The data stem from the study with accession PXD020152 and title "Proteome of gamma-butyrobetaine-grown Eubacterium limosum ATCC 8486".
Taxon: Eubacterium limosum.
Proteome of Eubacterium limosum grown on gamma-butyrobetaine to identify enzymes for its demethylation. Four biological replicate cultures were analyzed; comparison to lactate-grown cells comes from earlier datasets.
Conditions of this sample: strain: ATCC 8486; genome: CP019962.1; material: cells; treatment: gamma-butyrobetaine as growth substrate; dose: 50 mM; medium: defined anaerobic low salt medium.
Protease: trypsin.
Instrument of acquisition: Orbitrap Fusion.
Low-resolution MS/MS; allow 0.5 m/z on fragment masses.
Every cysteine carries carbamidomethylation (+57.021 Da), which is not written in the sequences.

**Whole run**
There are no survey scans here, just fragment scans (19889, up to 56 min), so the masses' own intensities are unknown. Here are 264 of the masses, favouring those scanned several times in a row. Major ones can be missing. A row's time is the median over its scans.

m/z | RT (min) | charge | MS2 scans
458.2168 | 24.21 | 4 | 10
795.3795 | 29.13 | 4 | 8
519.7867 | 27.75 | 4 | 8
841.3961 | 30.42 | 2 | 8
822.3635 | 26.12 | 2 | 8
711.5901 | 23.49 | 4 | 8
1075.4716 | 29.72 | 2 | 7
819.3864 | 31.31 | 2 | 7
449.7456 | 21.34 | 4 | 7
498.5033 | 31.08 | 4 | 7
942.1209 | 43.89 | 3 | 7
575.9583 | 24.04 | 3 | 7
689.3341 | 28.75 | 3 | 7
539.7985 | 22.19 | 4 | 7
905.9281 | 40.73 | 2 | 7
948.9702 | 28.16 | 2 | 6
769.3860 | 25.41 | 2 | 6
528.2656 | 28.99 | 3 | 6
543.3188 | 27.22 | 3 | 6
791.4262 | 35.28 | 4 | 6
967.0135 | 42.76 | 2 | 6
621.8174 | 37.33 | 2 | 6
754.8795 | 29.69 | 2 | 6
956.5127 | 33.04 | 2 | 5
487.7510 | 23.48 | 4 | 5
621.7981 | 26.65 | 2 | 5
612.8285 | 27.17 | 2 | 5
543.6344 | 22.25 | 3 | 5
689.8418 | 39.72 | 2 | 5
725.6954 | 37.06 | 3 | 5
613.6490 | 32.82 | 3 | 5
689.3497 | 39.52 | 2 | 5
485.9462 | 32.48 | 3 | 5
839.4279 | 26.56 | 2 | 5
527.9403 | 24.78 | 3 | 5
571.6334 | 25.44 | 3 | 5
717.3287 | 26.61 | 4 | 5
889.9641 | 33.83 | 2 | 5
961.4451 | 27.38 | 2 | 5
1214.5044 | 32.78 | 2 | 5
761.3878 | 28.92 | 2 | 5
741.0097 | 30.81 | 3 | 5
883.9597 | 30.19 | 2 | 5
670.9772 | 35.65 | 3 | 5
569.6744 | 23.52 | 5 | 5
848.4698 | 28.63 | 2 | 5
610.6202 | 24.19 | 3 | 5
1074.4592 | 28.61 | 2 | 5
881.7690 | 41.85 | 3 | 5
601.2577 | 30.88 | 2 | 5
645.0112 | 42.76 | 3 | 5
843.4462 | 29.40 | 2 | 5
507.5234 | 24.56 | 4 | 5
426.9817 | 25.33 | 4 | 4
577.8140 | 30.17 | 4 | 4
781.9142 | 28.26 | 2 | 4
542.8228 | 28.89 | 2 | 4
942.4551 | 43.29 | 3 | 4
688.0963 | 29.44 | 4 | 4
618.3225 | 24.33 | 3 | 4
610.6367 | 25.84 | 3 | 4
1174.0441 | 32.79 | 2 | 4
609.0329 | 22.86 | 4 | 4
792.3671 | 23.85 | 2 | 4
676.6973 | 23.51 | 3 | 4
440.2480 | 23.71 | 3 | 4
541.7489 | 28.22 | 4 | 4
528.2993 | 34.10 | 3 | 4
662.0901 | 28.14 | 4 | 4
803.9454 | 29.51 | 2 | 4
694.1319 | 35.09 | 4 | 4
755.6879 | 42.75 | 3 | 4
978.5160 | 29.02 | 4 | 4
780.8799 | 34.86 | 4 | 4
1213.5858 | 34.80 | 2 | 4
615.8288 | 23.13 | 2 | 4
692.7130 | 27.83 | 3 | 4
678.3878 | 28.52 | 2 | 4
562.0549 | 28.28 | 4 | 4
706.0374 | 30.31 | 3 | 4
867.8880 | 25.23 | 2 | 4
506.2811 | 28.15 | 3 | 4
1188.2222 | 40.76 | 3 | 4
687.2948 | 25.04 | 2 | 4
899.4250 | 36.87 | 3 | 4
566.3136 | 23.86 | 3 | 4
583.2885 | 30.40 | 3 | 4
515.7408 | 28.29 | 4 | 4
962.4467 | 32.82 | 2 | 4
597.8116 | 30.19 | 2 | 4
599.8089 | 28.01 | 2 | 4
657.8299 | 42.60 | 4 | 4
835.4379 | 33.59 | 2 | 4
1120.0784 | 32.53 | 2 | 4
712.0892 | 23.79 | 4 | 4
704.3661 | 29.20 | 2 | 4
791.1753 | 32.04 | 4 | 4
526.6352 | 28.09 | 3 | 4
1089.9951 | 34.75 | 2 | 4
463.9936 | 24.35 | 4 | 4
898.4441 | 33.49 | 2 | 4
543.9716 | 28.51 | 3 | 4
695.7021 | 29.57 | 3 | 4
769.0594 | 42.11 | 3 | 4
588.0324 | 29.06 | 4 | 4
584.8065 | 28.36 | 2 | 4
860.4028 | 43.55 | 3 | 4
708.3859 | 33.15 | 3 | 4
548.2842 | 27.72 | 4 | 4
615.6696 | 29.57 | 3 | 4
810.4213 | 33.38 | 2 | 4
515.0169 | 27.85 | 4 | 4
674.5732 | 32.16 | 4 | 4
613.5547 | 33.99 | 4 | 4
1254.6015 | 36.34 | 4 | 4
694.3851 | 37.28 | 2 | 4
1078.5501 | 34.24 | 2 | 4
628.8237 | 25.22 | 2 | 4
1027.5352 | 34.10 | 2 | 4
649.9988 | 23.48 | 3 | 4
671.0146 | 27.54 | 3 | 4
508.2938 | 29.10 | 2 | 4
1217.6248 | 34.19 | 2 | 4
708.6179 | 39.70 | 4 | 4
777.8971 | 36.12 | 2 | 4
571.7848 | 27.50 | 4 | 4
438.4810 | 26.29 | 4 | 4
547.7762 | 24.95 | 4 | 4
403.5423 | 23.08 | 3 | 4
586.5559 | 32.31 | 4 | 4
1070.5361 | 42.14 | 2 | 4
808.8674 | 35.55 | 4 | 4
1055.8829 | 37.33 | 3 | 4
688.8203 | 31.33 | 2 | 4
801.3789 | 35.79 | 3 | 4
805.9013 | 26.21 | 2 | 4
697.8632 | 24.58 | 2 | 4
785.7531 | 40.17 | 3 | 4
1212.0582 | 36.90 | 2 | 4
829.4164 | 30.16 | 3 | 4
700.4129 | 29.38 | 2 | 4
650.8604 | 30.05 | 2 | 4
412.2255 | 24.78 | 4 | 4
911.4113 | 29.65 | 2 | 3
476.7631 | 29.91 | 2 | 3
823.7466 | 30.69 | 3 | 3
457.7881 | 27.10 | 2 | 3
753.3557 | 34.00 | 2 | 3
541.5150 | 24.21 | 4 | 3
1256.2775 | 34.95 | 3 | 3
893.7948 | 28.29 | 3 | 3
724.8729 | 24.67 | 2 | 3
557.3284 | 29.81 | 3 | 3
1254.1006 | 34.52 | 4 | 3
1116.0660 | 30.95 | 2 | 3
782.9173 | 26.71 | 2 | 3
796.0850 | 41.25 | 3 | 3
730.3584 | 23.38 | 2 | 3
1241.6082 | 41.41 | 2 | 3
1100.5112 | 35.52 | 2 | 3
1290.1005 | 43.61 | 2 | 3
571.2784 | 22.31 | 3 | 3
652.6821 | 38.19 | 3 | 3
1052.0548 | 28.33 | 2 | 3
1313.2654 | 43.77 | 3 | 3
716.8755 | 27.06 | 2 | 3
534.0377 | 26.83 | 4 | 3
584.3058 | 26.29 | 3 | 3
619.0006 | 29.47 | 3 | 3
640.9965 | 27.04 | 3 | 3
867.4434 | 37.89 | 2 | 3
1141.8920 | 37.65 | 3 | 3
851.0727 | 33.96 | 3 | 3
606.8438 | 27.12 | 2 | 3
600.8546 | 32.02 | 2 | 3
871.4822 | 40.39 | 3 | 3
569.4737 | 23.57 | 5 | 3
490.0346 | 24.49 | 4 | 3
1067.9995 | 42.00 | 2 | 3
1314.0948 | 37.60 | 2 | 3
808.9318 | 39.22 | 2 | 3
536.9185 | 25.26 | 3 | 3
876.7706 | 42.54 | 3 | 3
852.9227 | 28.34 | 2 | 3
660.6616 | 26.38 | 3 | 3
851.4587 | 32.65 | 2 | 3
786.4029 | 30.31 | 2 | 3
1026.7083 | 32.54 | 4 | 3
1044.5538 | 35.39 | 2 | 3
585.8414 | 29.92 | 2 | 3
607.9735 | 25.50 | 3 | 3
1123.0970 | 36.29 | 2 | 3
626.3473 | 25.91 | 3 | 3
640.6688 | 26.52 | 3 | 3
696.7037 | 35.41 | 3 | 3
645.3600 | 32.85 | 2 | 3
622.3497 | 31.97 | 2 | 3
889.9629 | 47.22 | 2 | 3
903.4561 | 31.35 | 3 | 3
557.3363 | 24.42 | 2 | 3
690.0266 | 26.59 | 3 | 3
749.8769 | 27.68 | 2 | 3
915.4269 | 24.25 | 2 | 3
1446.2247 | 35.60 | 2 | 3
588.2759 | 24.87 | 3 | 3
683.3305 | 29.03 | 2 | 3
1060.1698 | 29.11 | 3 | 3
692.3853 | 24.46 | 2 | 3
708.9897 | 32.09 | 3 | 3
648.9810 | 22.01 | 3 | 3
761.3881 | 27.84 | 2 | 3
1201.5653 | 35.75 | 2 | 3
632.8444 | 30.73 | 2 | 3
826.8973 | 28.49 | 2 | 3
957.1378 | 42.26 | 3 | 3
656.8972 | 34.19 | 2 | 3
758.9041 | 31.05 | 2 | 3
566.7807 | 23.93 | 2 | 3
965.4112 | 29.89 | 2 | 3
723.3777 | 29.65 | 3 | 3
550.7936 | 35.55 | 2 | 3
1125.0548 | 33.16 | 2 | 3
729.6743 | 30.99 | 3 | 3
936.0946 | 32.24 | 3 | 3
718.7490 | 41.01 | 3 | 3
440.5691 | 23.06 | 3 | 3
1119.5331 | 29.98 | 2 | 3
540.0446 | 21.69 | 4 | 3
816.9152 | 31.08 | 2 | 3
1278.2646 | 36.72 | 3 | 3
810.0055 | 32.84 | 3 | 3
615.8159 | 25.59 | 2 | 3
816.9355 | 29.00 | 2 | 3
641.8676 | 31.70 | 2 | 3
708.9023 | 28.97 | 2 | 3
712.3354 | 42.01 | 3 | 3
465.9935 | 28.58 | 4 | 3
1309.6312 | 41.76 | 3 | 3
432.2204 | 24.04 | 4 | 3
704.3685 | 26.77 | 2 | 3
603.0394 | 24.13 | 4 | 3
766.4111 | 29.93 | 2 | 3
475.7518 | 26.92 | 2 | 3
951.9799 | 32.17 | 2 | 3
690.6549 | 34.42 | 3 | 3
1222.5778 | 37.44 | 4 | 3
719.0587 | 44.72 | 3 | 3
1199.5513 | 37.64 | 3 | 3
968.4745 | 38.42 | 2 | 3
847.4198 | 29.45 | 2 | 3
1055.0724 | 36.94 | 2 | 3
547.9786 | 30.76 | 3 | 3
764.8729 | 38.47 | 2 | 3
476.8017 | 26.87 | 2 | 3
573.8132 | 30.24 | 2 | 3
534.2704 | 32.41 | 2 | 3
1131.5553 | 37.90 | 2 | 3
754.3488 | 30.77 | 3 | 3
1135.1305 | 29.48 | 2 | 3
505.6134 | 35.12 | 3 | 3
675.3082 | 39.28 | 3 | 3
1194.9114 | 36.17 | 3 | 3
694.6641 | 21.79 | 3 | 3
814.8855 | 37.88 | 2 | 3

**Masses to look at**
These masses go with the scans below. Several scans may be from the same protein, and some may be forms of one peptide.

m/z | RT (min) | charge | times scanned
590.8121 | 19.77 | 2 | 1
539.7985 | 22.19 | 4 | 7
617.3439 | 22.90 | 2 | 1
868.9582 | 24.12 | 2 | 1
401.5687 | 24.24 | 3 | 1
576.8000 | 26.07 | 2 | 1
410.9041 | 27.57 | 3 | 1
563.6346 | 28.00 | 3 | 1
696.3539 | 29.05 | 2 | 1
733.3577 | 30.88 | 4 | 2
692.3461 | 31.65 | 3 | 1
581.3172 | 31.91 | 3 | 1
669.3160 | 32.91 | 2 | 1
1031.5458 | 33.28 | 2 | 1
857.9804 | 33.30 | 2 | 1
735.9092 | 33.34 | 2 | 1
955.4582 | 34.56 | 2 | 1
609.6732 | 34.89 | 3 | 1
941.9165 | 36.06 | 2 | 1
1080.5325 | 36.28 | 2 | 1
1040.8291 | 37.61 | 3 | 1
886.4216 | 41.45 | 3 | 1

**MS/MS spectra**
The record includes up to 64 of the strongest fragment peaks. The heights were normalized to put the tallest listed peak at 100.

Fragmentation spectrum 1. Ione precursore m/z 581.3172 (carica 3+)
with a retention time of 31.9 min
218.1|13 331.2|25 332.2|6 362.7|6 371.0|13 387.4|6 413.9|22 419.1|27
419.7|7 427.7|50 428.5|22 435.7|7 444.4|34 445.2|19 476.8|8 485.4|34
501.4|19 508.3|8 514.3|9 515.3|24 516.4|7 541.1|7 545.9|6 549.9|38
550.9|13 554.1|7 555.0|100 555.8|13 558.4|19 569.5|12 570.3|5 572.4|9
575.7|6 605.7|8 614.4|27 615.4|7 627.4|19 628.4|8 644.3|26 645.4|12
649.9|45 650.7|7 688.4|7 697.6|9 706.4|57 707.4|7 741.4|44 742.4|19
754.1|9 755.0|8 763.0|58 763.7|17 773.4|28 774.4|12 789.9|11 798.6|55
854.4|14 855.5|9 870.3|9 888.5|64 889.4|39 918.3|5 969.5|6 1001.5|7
Fragment annotation: 218.1 y2+ +AK, 331.2 y3+ +L, 444.4 y4+ +I, 515.3 y5+ +A, 644.3 y6+ +E, 773.4 y7+ +E, 387.4 y7++, 888.5 y8+ +D, 1001.5 y9+ +I, 501.4 y9++, 558.4 y10++ +N, 514.3 b4+, 741.4 b6+ +LN, 854.4 b7+ +I, 427.7 b7++, 969.5 b8+ +D, 485.4 b8++, 549.9 b9++ +E, 614.4 b10++ +E, 649.9 b11++ +A, 706.4 b12++ +I, 763.0 b13++ +L, 798.6 b14++ +A, 435.7 y8-H2O++, 754.1 b13-H2O++, 627.4 b5+ or y6-NH3+, 789.9 b14-NH3++ or b14-H2O++, 516.4 y5+ 13C, 645.4 y6+ 13C, 742.4 b6+ 13C, 774.4 y7+ 13C, 855.5 b7+ 13C, 889.4 y8+ 13C
Plausible peptides:
* DRELLNIDEEAILAK (99%)

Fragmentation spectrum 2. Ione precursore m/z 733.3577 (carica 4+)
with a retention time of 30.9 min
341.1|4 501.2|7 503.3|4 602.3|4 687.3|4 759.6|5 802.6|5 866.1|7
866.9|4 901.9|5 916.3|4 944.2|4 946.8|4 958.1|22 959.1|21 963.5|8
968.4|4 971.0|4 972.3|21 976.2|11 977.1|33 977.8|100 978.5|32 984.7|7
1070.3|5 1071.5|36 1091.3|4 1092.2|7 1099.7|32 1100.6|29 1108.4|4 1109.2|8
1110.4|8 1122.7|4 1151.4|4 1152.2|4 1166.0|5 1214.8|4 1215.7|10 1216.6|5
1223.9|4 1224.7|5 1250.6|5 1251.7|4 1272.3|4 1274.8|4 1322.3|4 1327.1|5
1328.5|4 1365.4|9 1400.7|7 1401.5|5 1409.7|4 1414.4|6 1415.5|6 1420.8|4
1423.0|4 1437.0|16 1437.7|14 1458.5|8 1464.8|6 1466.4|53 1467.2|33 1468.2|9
Fragment annotation: no ion series assigned
Plausible peptides: not identified

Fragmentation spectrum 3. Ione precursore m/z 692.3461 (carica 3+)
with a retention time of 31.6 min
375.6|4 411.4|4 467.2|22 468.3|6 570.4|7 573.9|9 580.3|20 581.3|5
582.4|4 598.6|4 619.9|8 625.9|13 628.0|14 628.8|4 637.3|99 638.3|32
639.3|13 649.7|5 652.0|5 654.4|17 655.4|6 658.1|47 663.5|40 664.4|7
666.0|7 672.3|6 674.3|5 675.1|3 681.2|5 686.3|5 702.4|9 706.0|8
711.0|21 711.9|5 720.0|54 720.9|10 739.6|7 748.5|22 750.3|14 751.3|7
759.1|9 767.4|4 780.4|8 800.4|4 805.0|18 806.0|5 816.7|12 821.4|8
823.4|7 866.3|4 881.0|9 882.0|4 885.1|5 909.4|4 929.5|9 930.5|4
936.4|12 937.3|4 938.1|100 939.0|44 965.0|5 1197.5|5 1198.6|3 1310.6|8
Fragment annotation: 467.2 y3+ +CCK, 580.3 y4+ +I, 637.3 y5+ +G, 750.3 y6+ +L, 821.4 y7+ +A, 936.4 y8+ +D, 573.9 y10++ +PL, 702.4 y12++ +KE, 759.1 y13++ +L, 816.7 y14++ +D, 881.0 y15++ +E, 938.1 y16++ +N, 625.9 y16+++, 672.3 b6+, 800.4 b7+ +K, 929.5 b8+ +E, 570.4 b10++ +PL, 628.0 b11++ +D, 663.5 b12++ +A, 720.0 b13++ +L, 748.5 b14++ +G, 805.0 b15++ +I, 885.1 b16++ +C, 965.0 b17++ +C, 711.0 b13-H2O++, 654.4 b12-H2O++ or b6-H2O+, 468.3 y3+ 13C, 581.3 y4+ 13C, 638.3 y5+ 13C, 751.3 y6+ 13C, 930.5 b8+ 13C, 937.3 y8+ 13C
Plausible peptides:
* TVNEDLKEPLDALGICCK (99%)

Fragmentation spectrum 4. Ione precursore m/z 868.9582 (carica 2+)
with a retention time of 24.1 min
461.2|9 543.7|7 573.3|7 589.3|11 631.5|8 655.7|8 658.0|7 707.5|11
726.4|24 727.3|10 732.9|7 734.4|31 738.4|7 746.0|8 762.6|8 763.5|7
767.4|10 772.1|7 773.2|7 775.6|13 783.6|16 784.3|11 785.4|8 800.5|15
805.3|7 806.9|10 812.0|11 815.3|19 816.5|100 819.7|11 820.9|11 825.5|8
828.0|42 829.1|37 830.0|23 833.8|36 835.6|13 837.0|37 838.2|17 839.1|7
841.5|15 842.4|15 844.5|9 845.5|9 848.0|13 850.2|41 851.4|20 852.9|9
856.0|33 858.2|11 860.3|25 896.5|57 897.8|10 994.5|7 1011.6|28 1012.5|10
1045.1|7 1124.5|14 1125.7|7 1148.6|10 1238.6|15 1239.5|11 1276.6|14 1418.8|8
Fragment annotation: 461.2 y5+, 589.3 y6+ +Q, 896.5 y9+ +GLH, 1124.5 y11+ +ID, 1238.6 y12+ +N, 734.4 y14++ +TQ, 833.8 y16++ +VV, 841.5 b8+, 1148.6 b11+ +GLH, 1276.6 b12+ +Q, 1418.8 b14+ +AA, 738.4 b15++ +G, 726.4 y7+ or b7+, 1011.6 y10+ or b10+, 1125.7 y11+ 13C, 1239.5 y12+ 13C
Plausible peptides:
* AVVTQNIDGLHQAAGSR (99%)

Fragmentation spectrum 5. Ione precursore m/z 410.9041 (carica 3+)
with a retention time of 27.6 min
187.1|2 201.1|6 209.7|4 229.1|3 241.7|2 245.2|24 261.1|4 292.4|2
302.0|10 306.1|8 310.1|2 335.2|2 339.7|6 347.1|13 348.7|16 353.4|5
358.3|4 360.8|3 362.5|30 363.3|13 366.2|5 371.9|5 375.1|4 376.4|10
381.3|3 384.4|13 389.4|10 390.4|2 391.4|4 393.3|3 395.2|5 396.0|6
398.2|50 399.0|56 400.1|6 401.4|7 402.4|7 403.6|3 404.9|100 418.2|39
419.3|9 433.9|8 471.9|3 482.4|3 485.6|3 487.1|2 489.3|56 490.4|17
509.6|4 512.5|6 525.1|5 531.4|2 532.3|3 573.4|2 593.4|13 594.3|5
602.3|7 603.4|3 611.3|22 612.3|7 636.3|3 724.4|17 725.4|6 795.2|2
Fragment annotation: 347.1 y3+ +SIK, 418.2 y4+ +A, 489.3 y5+ +A, 245.2 y5++, 602.3 y6+ +L, 302.0 y6++, 611.3 b5-H2O+, 724.4 b6-H2O+, 398.2 b7-H2O++, 404.9 p-H2O+++, 419.3 y4+ 13C, 490.4 y5+ 13C, 603.4 y6+ 13C, 612.3 b5-H2O+ 13C, 725.4 b6-H2O+ 13C
Plausible peptides:
* EKLEELAASIK (99%)

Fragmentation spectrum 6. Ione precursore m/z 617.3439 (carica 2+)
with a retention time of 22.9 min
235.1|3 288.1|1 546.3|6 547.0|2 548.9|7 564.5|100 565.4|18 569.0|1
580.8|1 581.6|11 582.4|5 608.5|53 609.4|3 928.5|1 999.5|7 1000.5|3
Fragment annotation: 928.5 y9+, 999.5 y10+ +A, 548.9 y11++ +P, 235.1 b2+ +HP, 288.1 b3-H2O+, 546.3 b5-NH3+, 608.5 p-H2O++, 1000.5 y10+ 13C
Plausible peptides:
* HPACPVAVGVVK (90%)

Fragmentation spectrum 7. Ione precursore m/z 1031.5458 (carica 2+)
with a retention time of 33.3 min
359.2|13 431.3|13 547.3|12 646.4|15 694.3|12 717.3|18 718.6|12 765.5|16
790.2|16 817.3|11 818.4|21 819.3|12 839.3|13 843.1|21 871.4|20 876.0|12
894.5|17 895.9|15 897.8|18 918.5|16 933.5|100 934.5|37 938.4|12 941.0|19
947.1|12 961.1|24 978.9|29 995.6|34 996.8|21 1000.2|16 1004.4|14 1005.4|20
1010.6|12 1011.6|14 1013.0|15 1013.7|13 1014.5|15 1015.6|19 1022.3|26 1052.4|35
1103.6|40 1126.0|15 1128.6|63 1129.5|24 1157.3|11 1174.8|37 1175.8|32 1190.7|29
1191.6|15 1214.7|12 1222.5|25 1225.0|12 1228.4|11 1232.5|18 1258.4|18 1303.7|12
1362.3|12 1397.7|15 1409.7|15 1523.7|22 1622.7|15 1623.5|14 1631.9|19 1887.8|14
Fragment annotation: 359.2 y3+ +AIR, 646.4 y6+ +TDA, 717.3 y7+ +A, 818.4 y8+ +T, 933.5 y9+ +D, 1103.6 y11+ +AV, 1190.7 y12+ +S, 871.4 b8+, 1128.6 b11+ +SAV, 1631.9 b16+, 1014.5 y10-H2O+, 1015.6 y10-NH3+, 1011.6 b10-H2O+, 1397.7 b14-H2O+, 1022.3 p-H2O++, 819.3 y8+ 13C, 934.5 y9+ 13C, 1129.5 b11+ 13C, 1191.6 y12+ 13C
Plausible peptides:
* IIILDDSTSAVDTATDAAIR via the M+1 peak (90%)

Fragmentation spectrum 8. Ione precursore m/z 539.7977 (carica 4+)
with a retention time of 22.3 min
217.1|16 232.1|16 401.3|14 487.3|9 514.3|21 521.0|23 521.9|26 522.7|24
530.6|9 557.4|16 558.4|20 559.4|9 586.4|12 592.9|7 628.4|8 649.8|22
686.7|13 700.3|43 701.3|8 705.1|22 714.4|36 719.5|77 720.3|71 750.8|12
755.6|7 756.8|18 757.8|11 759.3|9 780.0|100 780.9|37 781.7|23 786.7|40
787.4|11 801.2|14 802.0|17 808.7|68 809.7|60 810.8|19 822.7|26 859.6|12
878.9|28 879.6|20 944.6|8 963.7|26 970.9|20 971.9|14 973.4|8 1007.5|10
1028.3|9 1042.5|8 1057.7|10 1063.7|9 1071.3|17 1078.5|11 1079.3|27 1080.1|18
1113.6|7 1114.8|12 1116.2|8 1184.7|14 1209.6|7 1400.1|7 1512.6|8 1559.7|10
Fragment annotation: no ion series assigned
Plausible peptides: no reliable match

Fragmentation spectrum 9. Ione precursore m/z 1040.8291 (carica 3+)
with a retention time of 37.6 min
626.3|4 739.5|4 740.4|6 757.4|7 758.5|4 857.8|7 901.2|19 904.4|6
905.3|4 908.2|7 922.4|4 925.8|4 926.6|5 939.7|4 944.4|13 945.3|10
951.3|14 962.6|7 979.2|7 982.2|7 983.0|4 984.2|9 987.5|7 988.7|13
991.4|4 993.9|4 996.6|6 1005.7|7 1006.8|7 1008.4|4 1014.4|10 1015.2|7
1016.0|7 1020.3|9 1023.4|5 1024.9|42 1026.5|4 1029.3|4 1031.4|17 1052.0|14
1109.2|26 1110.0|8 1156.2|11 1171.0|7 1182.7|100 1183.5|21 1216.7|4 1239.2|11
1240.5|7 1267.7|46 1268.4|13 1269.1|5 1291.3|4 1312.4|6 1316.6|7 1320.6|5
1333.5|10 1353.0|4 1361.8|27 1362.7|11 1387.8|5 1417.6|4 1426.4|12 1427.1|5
Fragment annotation: 901.2 y16++, 944.4 y17++ +S, 1052.0 y19++ +DV, 1109.2 y20++ +D, 1182.7 y21++ +F, 1239.2 y22++ +I, 1267.7 y23++ +G, 1333.5 y24++ +M, 1361.8 y25++ +G, 1426.4 y26++ +E, 951.3 y26+++, 984.2 y27+++ +V, 757.4 b8+, 904.4 b9+ +F, 1320.6 b13+, 905.3 b9+ 13C
Plausible peptides:
* GIVEGMGIFDDVSSPTYTLVNAYEDGDKK (99%)

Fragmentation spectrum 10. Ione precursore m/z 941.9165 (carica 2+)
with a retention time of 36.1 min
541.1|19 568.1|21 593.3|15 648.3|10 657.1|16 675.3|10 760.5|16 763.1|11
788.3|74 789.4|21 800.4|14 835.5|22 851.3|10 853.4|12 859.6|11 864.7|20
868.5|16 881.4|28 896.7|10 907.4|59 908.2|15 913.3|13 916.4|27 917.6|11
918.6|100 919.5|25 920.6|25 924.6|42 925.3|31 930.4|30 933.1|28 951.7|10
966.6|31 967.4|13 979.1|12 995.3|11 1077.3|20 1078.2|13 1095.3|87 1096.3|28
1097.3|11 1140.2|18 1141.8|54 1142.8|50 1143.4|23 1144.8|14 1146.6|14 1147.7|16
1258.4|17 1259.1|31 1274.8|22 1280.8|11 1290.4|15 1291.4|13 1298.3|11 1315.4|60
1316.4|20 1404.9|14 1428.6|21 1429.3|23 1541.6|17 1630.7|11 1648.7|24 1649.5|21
Fragment annotation: 593.3 y5+, 966.6 y9+, 1095.3 y10+ +E, 1258.4 y11+ +Y, 1315.4 y12+ +G, 1428.6 y13+ +L, 1541.6 y14+ +L, 788.3 b7+, 1146.6 b10+ +END, 1290.4 b12+ +GS, 1648.7 b15+ +NDE, 1077.3 y10-H2O+, 1298.3 y12-NH3+, 1630.7 b15-H2O+, 760.5 a7+, 933.1 p-H2O++, 789.4 b7+ 13C, 967.4 y9+ 13C, 1078.2 y10-H2O+ 13C, 1096.3 y10+ 13C, 1291.4 b12+ 13C, 1316.4 y12+ 13C, 1649.5 b15+ 13C
Plausible peptides:
* ILDLLGYENDGSNDESE (99%)

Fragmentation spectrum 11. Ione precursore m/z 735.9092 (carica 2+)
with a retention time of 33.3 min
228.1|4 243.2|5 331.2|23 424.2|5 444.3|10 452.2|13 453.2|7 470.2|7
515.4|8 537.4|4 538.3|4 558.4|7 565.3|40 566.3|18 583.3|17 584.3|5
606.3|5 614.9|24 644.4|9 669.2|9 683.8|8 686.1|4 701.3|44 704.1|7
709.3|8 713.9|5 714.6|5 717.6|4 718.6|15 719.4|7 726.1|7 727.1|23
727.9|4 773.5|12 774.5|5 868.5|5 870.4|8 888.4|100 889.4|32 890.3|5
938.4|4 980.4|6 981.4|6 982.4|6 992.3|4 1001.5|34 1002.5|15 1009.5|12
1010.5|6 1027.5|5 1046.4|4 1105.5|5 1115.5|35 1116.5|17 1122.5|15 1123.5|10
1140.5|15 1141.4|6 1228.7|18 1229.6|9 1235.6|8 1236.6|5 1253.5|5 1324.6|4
Compared with scan 1, this peptide measures about 271.13 Da lighter. The peaks in common include that scan's y3+, y4+, y5+, y6+, y7+, y8+, y9+ and y10++. Shifted by that mass: scan 1's b4+ to 243.2 (b2+ here), b6+ to 470.2 (b4+ here), b7+ to 583.3 (b5+ here).
Fragment annotation: 331.2 y3+ +LAK, 444.3 y4+ +I, 515.4 y5+ +A, 644.4 y6+ +E, 773.5 y7+ +E, 888.4 y8+ +D, 1001.5 y9+ +I, 1115.5 y10+ +N, 558.4 y10++, 1228.7 y11+ +L, 614.9 y11++, 243.2 b2+ +EL, 470.2 b4+ +LN, 583.3 b5+ +I, 1027.5 b9+, 1140.5 b10+ +I, 1253.5 b11+ +L, 1324.6 b12+ +A, 870.4 y8-H2O+, 452.2 b4-H2O+, 565.3 b5-H2O+, 938.4 b8-H2O+, 1009.5 b9-H2O+, 1122.5 b10-H2O+, 1235.6 b11-H2O+, 727.1 p-H2O++, 584.3 b5+ 13C, 774.5 y7+ 13C, 889.4 y8+ 13C, 1002.5 y9+ 13C, 1116.5 y10+ 13C, 1141.4 b10+ 13C, 1229.6 y11+ 13C
Plausible peptides:
* ELLNIDEEAILAK (99%)

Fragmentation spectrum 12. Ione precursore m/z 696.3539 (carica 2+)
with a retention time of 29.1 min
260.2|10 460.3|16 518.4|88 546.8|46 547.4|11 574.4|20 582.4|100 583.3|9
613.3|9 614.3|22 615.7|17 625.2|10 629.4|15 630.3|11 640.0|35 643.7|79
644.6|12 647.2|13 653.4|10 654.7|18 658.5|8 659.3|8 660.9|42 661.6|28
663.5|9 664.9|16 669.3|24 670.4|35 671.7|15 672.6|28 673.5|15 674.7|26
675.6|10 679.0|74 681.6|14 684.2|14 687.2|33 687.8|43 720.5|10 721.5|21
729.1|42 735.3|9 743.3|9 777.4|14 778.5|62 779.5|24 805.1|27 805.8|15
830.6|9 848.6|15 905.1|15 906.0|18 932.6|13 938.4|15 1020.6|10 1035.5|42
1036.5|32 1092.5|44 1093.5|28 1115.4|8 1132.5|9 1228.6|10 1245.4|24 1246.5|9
Fragment annotation: 260.2 y2+ +IK, 460.3 y4+ +TV, 574.4 y5+ +N, 721.5 y6+ +F, 778.5 y7+ +G, 938.4 y8+ +C, 1035.5 y9+ +P, 518.4 y9++, 1092.5 y10+ +G, 546.8 y10++, 582.4 y11++ +A, 640.0 y12++ +N[Deamidated], 614.3 b6+, 1132.5 b11+, 1245.4 b12+ +I, 653.4 b7-H2O+, 1115.4 b11-NH3+, 1228.6 b12-NH3+, 687.2 p-H2O++, 779.5 y7+ 13C, 1036.5 y9+ 13C, 1093.5 y10+ 13C, 1246.5 b12+ 13C
Plausible peptides:
* LN[Deamidated]AGPCGFNTVIK (98%)

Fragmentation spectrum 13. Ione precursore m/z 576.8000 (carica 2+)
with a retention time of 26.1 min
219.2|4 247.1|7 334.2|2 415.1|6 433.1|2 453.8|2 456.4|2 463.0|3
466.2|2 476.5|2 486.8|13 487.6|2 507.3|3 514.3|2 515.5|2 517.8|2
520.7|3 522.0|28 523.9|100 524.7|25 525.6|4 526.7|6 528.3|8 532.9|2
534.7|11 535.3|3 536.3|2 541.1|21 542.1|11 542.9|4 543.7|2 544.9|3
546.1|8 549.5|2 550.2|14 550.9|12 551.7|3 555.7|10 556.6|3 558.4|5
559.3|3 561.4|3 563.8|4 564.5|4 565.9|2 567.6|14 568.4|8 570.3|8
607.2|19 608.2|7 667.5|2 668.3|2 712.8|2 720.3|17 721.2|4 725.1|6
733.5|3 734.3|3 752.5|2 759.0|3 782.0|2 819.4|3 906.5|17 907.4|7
Fragment annotation: 550.2 y6+, 607.2 y7+ +G, 720.3 y8+ +I, 819.4 y9+ +V, 906.5 y10+ +S, 247.1 b2+ +FV, 334.2 b3+ +S, 433.1 b4+ +V, 528.3 b5-H2O+, 567.6 p-H2O++, 608.2 y7+ 13C, 721.2 y8+ 13C, 907.4 y10+ 13C
Plausible peptides:
* FVSVIGSN[Deamidated]GSGK (90%)

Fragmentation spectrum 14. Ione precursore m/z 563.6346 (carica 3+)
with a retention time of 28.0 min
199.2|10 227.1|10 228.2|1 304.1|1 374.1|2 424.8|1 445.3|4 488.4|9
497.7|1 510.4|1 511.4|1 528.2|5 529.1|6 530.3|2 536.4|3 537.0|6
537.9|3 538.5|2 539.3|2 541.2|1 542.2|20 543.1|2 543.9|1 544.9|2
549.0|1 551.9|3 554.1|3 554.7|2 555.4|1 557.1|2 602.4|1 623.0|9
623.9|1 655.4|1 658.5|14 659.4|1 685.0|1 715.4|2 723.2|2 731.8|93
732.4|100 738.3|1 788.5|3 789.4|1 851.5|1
Fragment annotation: 530.3 y4+, 623.0 y10++, 731.8 y12++ +FA, 488.4 y12+++, 788.5 y13++ +I, 227.1 b2+ +II, 374.1 b3+ +F, 445.3 b4+ +A, 199.2 a2+, 658.5 y11++ or y5+
Plausible peptides:
* IIFALDQTEKPEER (99%)

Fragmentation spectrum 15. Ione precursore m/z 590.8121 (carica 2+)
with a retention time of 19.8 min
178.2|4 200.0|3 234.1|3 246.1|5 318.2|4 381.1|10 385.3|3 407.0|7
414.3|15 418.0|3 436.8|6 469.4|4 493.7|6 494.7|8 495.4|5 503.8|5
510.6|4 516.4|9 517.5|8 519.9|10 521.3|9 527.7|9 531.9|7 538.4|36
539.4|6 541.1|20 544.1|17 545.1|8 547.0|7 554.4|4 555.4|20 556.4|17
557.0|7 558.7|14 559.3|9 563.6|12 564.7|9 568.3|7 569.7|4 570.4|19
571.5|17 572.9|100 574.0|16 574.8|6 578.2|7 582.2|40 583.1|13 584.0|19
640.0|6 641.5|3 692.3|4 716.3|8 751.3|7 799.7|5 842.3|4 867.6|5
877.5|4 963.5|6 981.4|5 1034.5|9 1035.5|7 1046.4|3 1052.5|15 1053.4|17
Fragment annotation: 381.1 y3+ +YAK, 541.1 y4+ +C, 981.4 y8+, 1052.5 y9+ +A, 1034.5 b9+, 751.3 y6-NH3+, 582.2 p-H2O++
Plausible peptides:
* KANVQVCYAK (99%)

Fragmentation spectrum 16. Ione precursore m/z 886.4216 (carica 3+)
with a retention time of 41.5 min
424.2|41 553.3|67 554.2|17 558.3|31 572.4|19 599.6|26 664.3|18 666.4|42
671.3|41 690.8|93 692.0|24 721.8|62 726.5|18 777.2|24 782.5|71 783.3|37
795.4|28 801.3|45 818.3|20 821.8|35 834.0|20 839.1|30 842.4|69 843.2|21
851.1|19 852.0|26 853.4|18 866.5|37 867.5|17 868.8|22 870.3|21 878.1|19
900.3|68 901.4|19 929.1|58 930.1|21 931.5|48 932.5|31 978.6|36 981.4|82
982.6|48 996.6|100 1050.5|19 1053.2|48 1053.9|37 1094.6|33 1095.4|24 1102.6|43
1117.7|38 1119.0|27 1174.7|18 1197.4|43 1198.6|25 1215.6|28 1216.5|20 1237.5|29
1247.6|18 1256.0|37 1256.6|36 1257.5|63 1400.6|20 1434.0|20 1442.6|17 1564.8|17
Fragment annotation: 424.2 y3+ +NYK, 553.3 y4+ +E, 666.4 y5+ +L, 795.4 y6+ +E, 866.5 y7+ +A, 981.4 y8+ +D, 1094.6 y9+ +L, 1257.5 y10+ +Y, 1442.6 y12+ +GQ, 721.8 y12++, 821.8 y14++ +TV, 929.1 y16++ +VD, 978.6 y17++ +V, 1050.5 y19++ +GS, 1237.5 y22++ +EDE, 558.3 b5+, 801.3 b8+ +GSV, 900.3 b9+ +V, 1215.6 b12+ +DTV, 1400.6 b14+ +GQ, 782.5 b15++ +Y, 839.1 b16++ +L, 996.6 b19++ +DAE, 1053.2 b20++ +L, 1117.7 b21++ +E, 1174.7 b22++ +N, 1256.0 b23++ +Y, 554.2 y4+ 13C, 867.5 y7+ 13C, 901.4 b9+ 13C, 982.6 y8+ 13C, 1095.4 y9+ 13C, 1216.5 b12+ 13C
Plausible peptides:
* AIEDEGSVVDTVGQYLDAELENYK (99%)

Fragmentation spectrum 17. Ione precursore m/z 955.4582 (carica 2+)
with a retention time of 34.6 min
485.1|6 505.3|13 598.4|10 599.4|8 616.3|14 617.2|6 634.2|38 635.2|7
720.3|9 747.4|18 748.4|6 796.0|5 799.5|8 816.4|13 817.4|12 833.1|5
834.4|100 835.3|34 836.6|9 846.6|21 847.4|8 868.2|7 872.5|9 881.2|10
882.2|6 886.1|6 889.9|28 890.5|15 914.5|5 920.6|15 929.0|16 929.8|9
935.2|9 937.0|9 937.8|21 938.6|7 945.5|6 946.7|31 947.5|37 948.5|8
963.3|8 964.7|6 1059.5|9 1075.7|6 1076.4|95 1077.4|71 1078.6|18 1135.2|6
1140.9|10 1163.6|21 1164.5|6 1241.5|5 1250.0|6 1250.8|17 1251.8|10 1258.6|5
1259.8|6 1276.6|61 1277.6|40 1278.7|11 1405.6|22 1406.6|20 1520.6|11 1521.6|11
Fragment annotation: 505.3 y5+, 634.2 y6+ +E, 747.4 y7+ +I, 947.5 y9+ +IS, 1076.4 y10+ +E, 720.3 b6+, 963.3 b8+ +NE, 1163.6 b10+ +IS, 1276.6 b11+ +I, 1405.6 b12+ +E, 1520.6 b13+ +D, 846.6 b15++ +GN, 889.9 b16++ +S, 616.3 y6-H2O+, 945.5 b8-H2O+, 1059.5 b9-NH3+, 1258.6 b11-H2O+, 816.4 b7-H2O+ or y8-H2O+, 834.4 y8+ or b7+, 946.7 p-H2O++, 635.2 y6+ 13C, 748.4 y7+ 13C, 948.5 y9+ 13C, 1077.4 y10+ 13C, 1164.5 b10+ 13C, 1277.6 b11+ 13C, 1406.6 b12+ 13C, 1521.6 b13+ 13C
Plausible peptides:
* DLTDKFNEISIEDGNSL (99%)

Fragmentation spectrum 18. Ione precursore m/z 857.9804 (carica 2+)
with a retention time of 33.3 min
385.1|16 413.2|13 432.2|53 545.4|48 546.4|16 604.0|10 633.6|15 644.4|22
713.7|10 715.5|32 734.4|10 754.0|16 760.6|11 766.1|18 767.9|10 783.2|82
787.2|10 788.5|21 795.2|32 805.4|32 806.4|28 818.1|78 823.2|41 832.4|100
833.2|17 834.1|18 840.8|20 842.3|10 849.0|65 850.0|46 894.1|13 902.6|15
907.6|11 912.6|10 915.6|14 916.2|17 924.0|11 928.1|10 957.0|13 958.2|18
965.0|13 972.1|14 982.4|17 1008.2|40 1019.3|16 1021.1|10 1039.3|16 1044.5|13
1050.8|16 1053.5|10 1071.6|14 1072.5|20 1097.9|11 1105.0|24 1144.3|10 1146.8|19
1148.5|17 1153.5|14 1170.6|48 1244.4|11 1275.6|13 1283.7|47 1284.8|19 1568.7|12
Fragment annotation: 432.2 y4+, 545.4 y5+ +I, 644.4 y6+ +V, 715.5 y7+ +A, 915.6 y9+ +EA, 1044.5 y10+ +E, 1071.6 b10+, 1170.6 b11+ +V, 1283.7 b12+ +I, 1568.7 b15+ +DGL, 982.4 b9-H2O+, 1053.5 b10-H2O+, 413.2 a4+, 849.0 p-H2O++, 546.4 y5+ 13C, 1284.8 b12+ 13C
Plausible peptides:
* LITIETEEAAVIDGLK (90%)

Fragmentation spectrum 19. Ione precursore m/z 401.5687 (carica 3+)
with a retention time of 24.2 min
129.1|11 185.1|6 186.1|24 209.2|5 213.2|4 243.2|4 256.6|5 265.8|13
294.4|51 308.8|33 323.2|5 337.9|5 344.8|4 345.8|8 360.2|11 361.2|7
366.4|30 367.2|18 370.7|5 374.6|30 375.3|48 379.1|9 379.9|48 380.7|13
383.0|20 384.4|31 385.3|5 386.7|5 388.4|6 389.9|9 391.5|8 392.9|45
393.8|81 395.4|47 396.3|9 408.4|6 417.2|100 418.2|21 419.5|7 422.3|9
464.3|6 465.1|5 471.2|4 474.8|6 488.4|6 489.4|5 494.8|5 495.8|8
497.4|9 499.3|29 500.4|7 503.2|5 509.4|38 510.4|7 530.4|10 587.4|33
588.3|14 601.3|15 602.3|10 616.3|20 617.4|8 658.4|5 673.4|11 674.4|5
Fragment annotation: 360.2 y3+ +VNK, 417.2 y4+ +G, 530.4 y5+ +I, 265.8 y5++, 587.4 y6+ +G, 294.4 y6++, 509.4 y10++, 186.1 b2+ +GK, 503.2 b5+ +PYG, 616.3 b6+ +L, 308.8 b6++, 673.4 b7+ +G, 393.8 b8++ +I, 422.3 b9++ +G, 129.1 y1-H2O+, 418.2 y4+ 13C, 588.3 y6+ 13C, 617.4 b6+ 13C, 674.4 b7+ 13C
Plausible peptides:
* GKPYGLGIGVNK (99%)

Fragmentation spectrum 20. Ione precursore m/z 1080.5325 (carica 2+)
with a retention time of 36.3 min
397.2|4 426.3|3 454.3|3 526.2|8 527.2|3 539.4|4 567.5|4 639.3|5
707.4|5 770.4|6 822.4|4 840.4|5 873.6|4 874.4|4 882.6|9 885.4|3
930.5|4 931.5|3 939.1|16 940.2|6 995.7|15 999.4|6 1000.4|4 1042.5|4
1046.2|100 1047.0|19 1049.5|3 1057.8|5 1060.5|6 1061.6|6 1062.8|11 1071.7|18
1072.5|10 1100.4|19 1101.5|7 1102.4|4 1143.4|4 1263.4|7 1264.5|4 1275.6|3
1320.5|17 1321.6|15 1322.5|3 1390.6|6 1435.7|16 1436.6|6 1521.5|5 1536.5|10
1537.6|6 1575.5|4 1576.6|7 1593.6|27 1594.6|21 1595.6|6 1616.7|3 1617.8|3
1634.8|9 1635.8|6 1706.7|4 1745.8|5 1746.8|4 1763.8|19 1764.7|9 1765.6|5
Fragment annotation: 526.2 y4+, 639.3 y5+ +I, 770.4 y6+ +M, 885.4 y7+ +D, 999.4 y8+ +N, 1100.4 y9+ +T, 1263.4 y10+ +Y, 1320.5 y11+ +G, 1435.7 y12+ +D, 1536.5 y13+ +T, 1593.6 y14+ +G, 1706.7 y15+ +L, 882.6 y16++ +G, 939.1 y17++ +L, 995.7 y18++ +L, 454.3 b5+, 567.5 b6+ +L, 840.4 b9+ +GTD, 1060.5 b11+ +GY, 1275.6 b13+ +TN, 1390.6 b14+ +D, 1634.8 b16+ +MI, 1575.5 y14-H2O+, 1576.6 y14-NH3+, 707.4 b8-H2O+, 822.4 b9-H2O+, 1042.5 b11-H2O+, 1616.7 b16-H2O+, 1617.8 b16-NH3+, 426.3 a5+, 539.4 a6+, 1763.8 y16+ or b17+, 1071.7 p-H2O++, 527.2 y4+ 13C, 1000.4 y8+ 13C, 1101.5 y9+ 13C, 1264.5 y10+ 13C, 1321.6 y11+ 13C, 1436.6 y12+ 13C, 1537.6 y13+ 13C, 1594.6 y14+ 13C, 1635.8 b16+ 13C
Plausible peptides:
* GILLGLGTDGYTNDMIESYK (50%)
* GILIGLGTDGYTNDMIESYK (50%)
The I/L forms fit the peaks equally well.

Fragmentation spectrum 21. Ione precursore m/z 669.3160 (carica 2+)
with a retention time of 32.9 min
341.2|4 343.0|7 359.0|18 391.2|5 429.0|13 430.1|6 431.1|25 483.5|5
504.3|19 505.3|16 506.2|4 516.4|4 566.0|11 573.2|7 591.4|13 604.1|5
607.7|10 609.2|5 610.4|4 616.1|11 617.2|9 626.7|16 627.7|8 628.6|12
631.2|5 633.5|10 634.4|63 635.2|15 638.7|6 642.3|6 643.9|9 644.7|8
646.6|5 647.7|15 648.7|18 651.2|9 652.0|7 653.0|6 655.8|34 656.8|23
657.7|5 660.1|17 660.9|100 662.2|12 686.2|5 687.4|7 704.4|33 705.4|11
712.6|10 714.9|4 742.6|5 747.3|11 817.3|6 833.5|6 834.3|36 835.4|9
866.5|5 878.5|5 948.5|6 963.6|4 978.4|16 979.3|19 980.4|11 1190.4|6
Relative to scan 17, the neutral mass is about 572.28 Da lighter. Recurring here: that scan's y6+ and y7+. Moved by the same mass: scan 17's b8+ to 391.2 (b3+ here), b10+ to 591.4 (b5+ here), b11+ to 704.4 (b6+ here), b12+ to 833.5 (b7+ here), b13+ to 948.5 (b8+ here).
Fragment annotation: 634.4 y6+, 747.3 y7+ +I, 834.3 y8+ +S, 391.2 b3+ +FNE, 504.3 b4+ +I, 591.4 b5+ +S, 704.4 b6+ +I, 833.5 b7+ +E, 948.5 b8+ +D, 817.3 y8-NH3+, 573.2 b5-H2O+, 686.2 b6-H2O+, 687.4 b6-NH3+, 635.2 y6+ 13C, 705.4 b6+ 13C, 835.4 y8+ 13C
Plausible peptides:
* FNEISIEDGNSL (99%)

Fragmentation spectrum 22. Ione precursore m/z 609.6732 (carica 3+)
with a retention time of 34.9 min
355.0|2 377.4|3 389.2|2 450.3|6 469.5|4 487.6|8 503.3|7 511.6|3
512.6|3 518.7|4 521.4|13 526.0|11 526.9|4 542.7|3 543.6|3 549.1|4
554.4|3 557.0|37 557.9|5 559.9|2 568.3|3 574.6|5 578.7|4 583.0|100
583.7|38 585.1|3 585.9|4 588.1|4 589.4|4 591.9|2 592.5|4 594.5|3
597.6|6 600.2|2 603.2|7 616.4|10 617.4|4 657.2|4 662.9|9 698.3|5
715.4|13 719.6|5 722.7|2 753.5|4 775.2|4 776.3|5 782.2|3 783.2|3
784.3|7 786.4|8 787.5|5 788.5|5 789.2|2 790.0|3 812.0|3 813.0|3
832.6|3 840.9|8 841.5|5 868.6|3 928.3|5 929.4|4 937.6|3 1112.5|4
Fragment annotation: 389.2 y3+ +ELK, 503.3 y4+ +N, 616.4 y5+ +I, 715.4 y6+ +V, 786.4 y7+ +A, 450.3 y8++ +L, 928.3 b8+, 521.4 b9++ +L, 1112.5 b10+ +A, 557.0 b10++, 662.9 b12++ +VI, 784.3 b14++ +NE, 840.9 b15++ +L, 617.4 y5+ 13C, 787.5 y7+ 13C, 929.4 b8+ 13C
Plausible peptides:
* YLVHNSDVLAVINELK (99%)

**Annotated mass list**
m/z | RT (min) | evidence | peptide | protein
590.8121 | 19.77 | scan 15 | KANVQVCYAK | eutL
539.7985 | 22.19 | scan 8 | not assigned | -
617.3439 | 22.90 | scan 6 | HPACPVAVGVVK | Uncharacterized protein (A0AAC9QYF8)
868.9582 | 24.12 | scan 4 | AVVTQNIDGLHQAAGSR | cobB
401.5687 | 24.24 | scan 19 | GKPYGLGIGVNK | ATP-binding cassette domain-containing protein (A0ABT5UNF9)
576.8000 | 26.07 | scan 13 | FVSVIGSN[Deamidated]GSGK | ATP-binding cassette domain-containing protein (A0ABT5UNF9)
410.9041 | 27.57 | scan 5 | EKLEELAASIK | Chromosome partitioning protein ParB (A0AAC9QRV2)
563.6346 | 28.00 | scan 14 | IIFALDQTEKPEER | tsaE
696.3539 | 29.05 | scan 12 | LN[Deamidated]AGPCGFNTVIK | Uncharacterized protein (A0AAC9QYF8)
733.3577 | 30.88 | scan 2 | not assigned | -
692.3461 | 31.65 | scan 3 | TVNEDLKEPLDALGICCK | Uncharacterized protein (A0AAC9QYF8)
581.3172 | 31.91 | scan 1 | DRELLNIDEEAILAK | ssnA
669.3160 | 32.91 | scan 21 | FNEISIEDGNSL | ATP-binding cassette domain-containing protein (A0ABT5UNF9)
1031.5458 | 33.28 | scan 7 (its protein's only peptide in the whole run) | IIILDDSTSAVDTATDAAIR via the M+1 peak | ABC transporter (A0AAC9QRA4) (rests on one peptide)
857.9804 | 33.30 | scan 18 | LITIETEEAAVIDGLK | a variant or close relative of tsaE
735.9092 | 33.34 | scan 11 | ELLNIDEEAILAK | ssnA
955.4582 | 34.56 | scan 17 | DLTDKFNEISIEDGNSL | ATP-binding cassette domain-containing protein (A0ABT5UNF9)
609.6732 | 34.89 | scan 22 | YLVHNSDVLAVINELK | DUF881 domain-containing protein (A0ABT5UQX1)
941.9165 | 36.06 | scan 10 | ILDLLGYENDGSNDESE | Chromosome partitioning protein ParB (A0AAC9QRV2)
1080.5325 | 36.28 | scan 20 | GILLGLGTDGYTNDMIESYK (I or L uncertain) | ssnA
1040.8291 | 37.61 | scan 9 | GIVEGMGIFDDVSSPTYTLVNAYEDGDKK | tsaE
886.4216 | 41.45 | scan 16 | AIEDEGSVVDTVGQYLDAELENYK | DUF881 domain-containing protein (A0ABT5UQX1)

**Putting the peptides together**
- Scans 1, 11 and 20: 3 peptides of Aminohydrolase SsnA (ssnA, A0ABT5UMT8). These scans cover residues 303-322 and 415-429 of its 444 residues.
- Scans 3, 6 and 12: 3 peptides of Uncharacterized protein (B2M23_18505, A0AAC9QYF8). These scans cover residues 6-18, 40-57 and 75-86 of its 105 residues.
- Scans 5 and 10: 2 peptides of Chromosome partitioning protein ParB (B2M23_03130, A0AAC9QRV2). These scans cover residues 57-67 and 283-299 of its 299 residues.
- Scans 9, 14 and 18: 3 peptides of tRNA threonylcarbamoyladenosine biosynthesis protein TsaE (tsaE, A0ABT5UUR7) or of its close relatives.
- Scans 13, 17, 19 and 21: 4 peptides of ATP-binding cassette domain-containing protein (PTZ04_09440, A0ABT5UNF9). These scans cover residues 40-51, 116-127 and 249-265 of its 265 residues.
- Scans 16 and 22: 2 peptides of DUF881 domain-containing protein (PTZ04_06635, A0ABT5UQX1). These scans cover residues 85-108 and 141-156 of its 242 residues.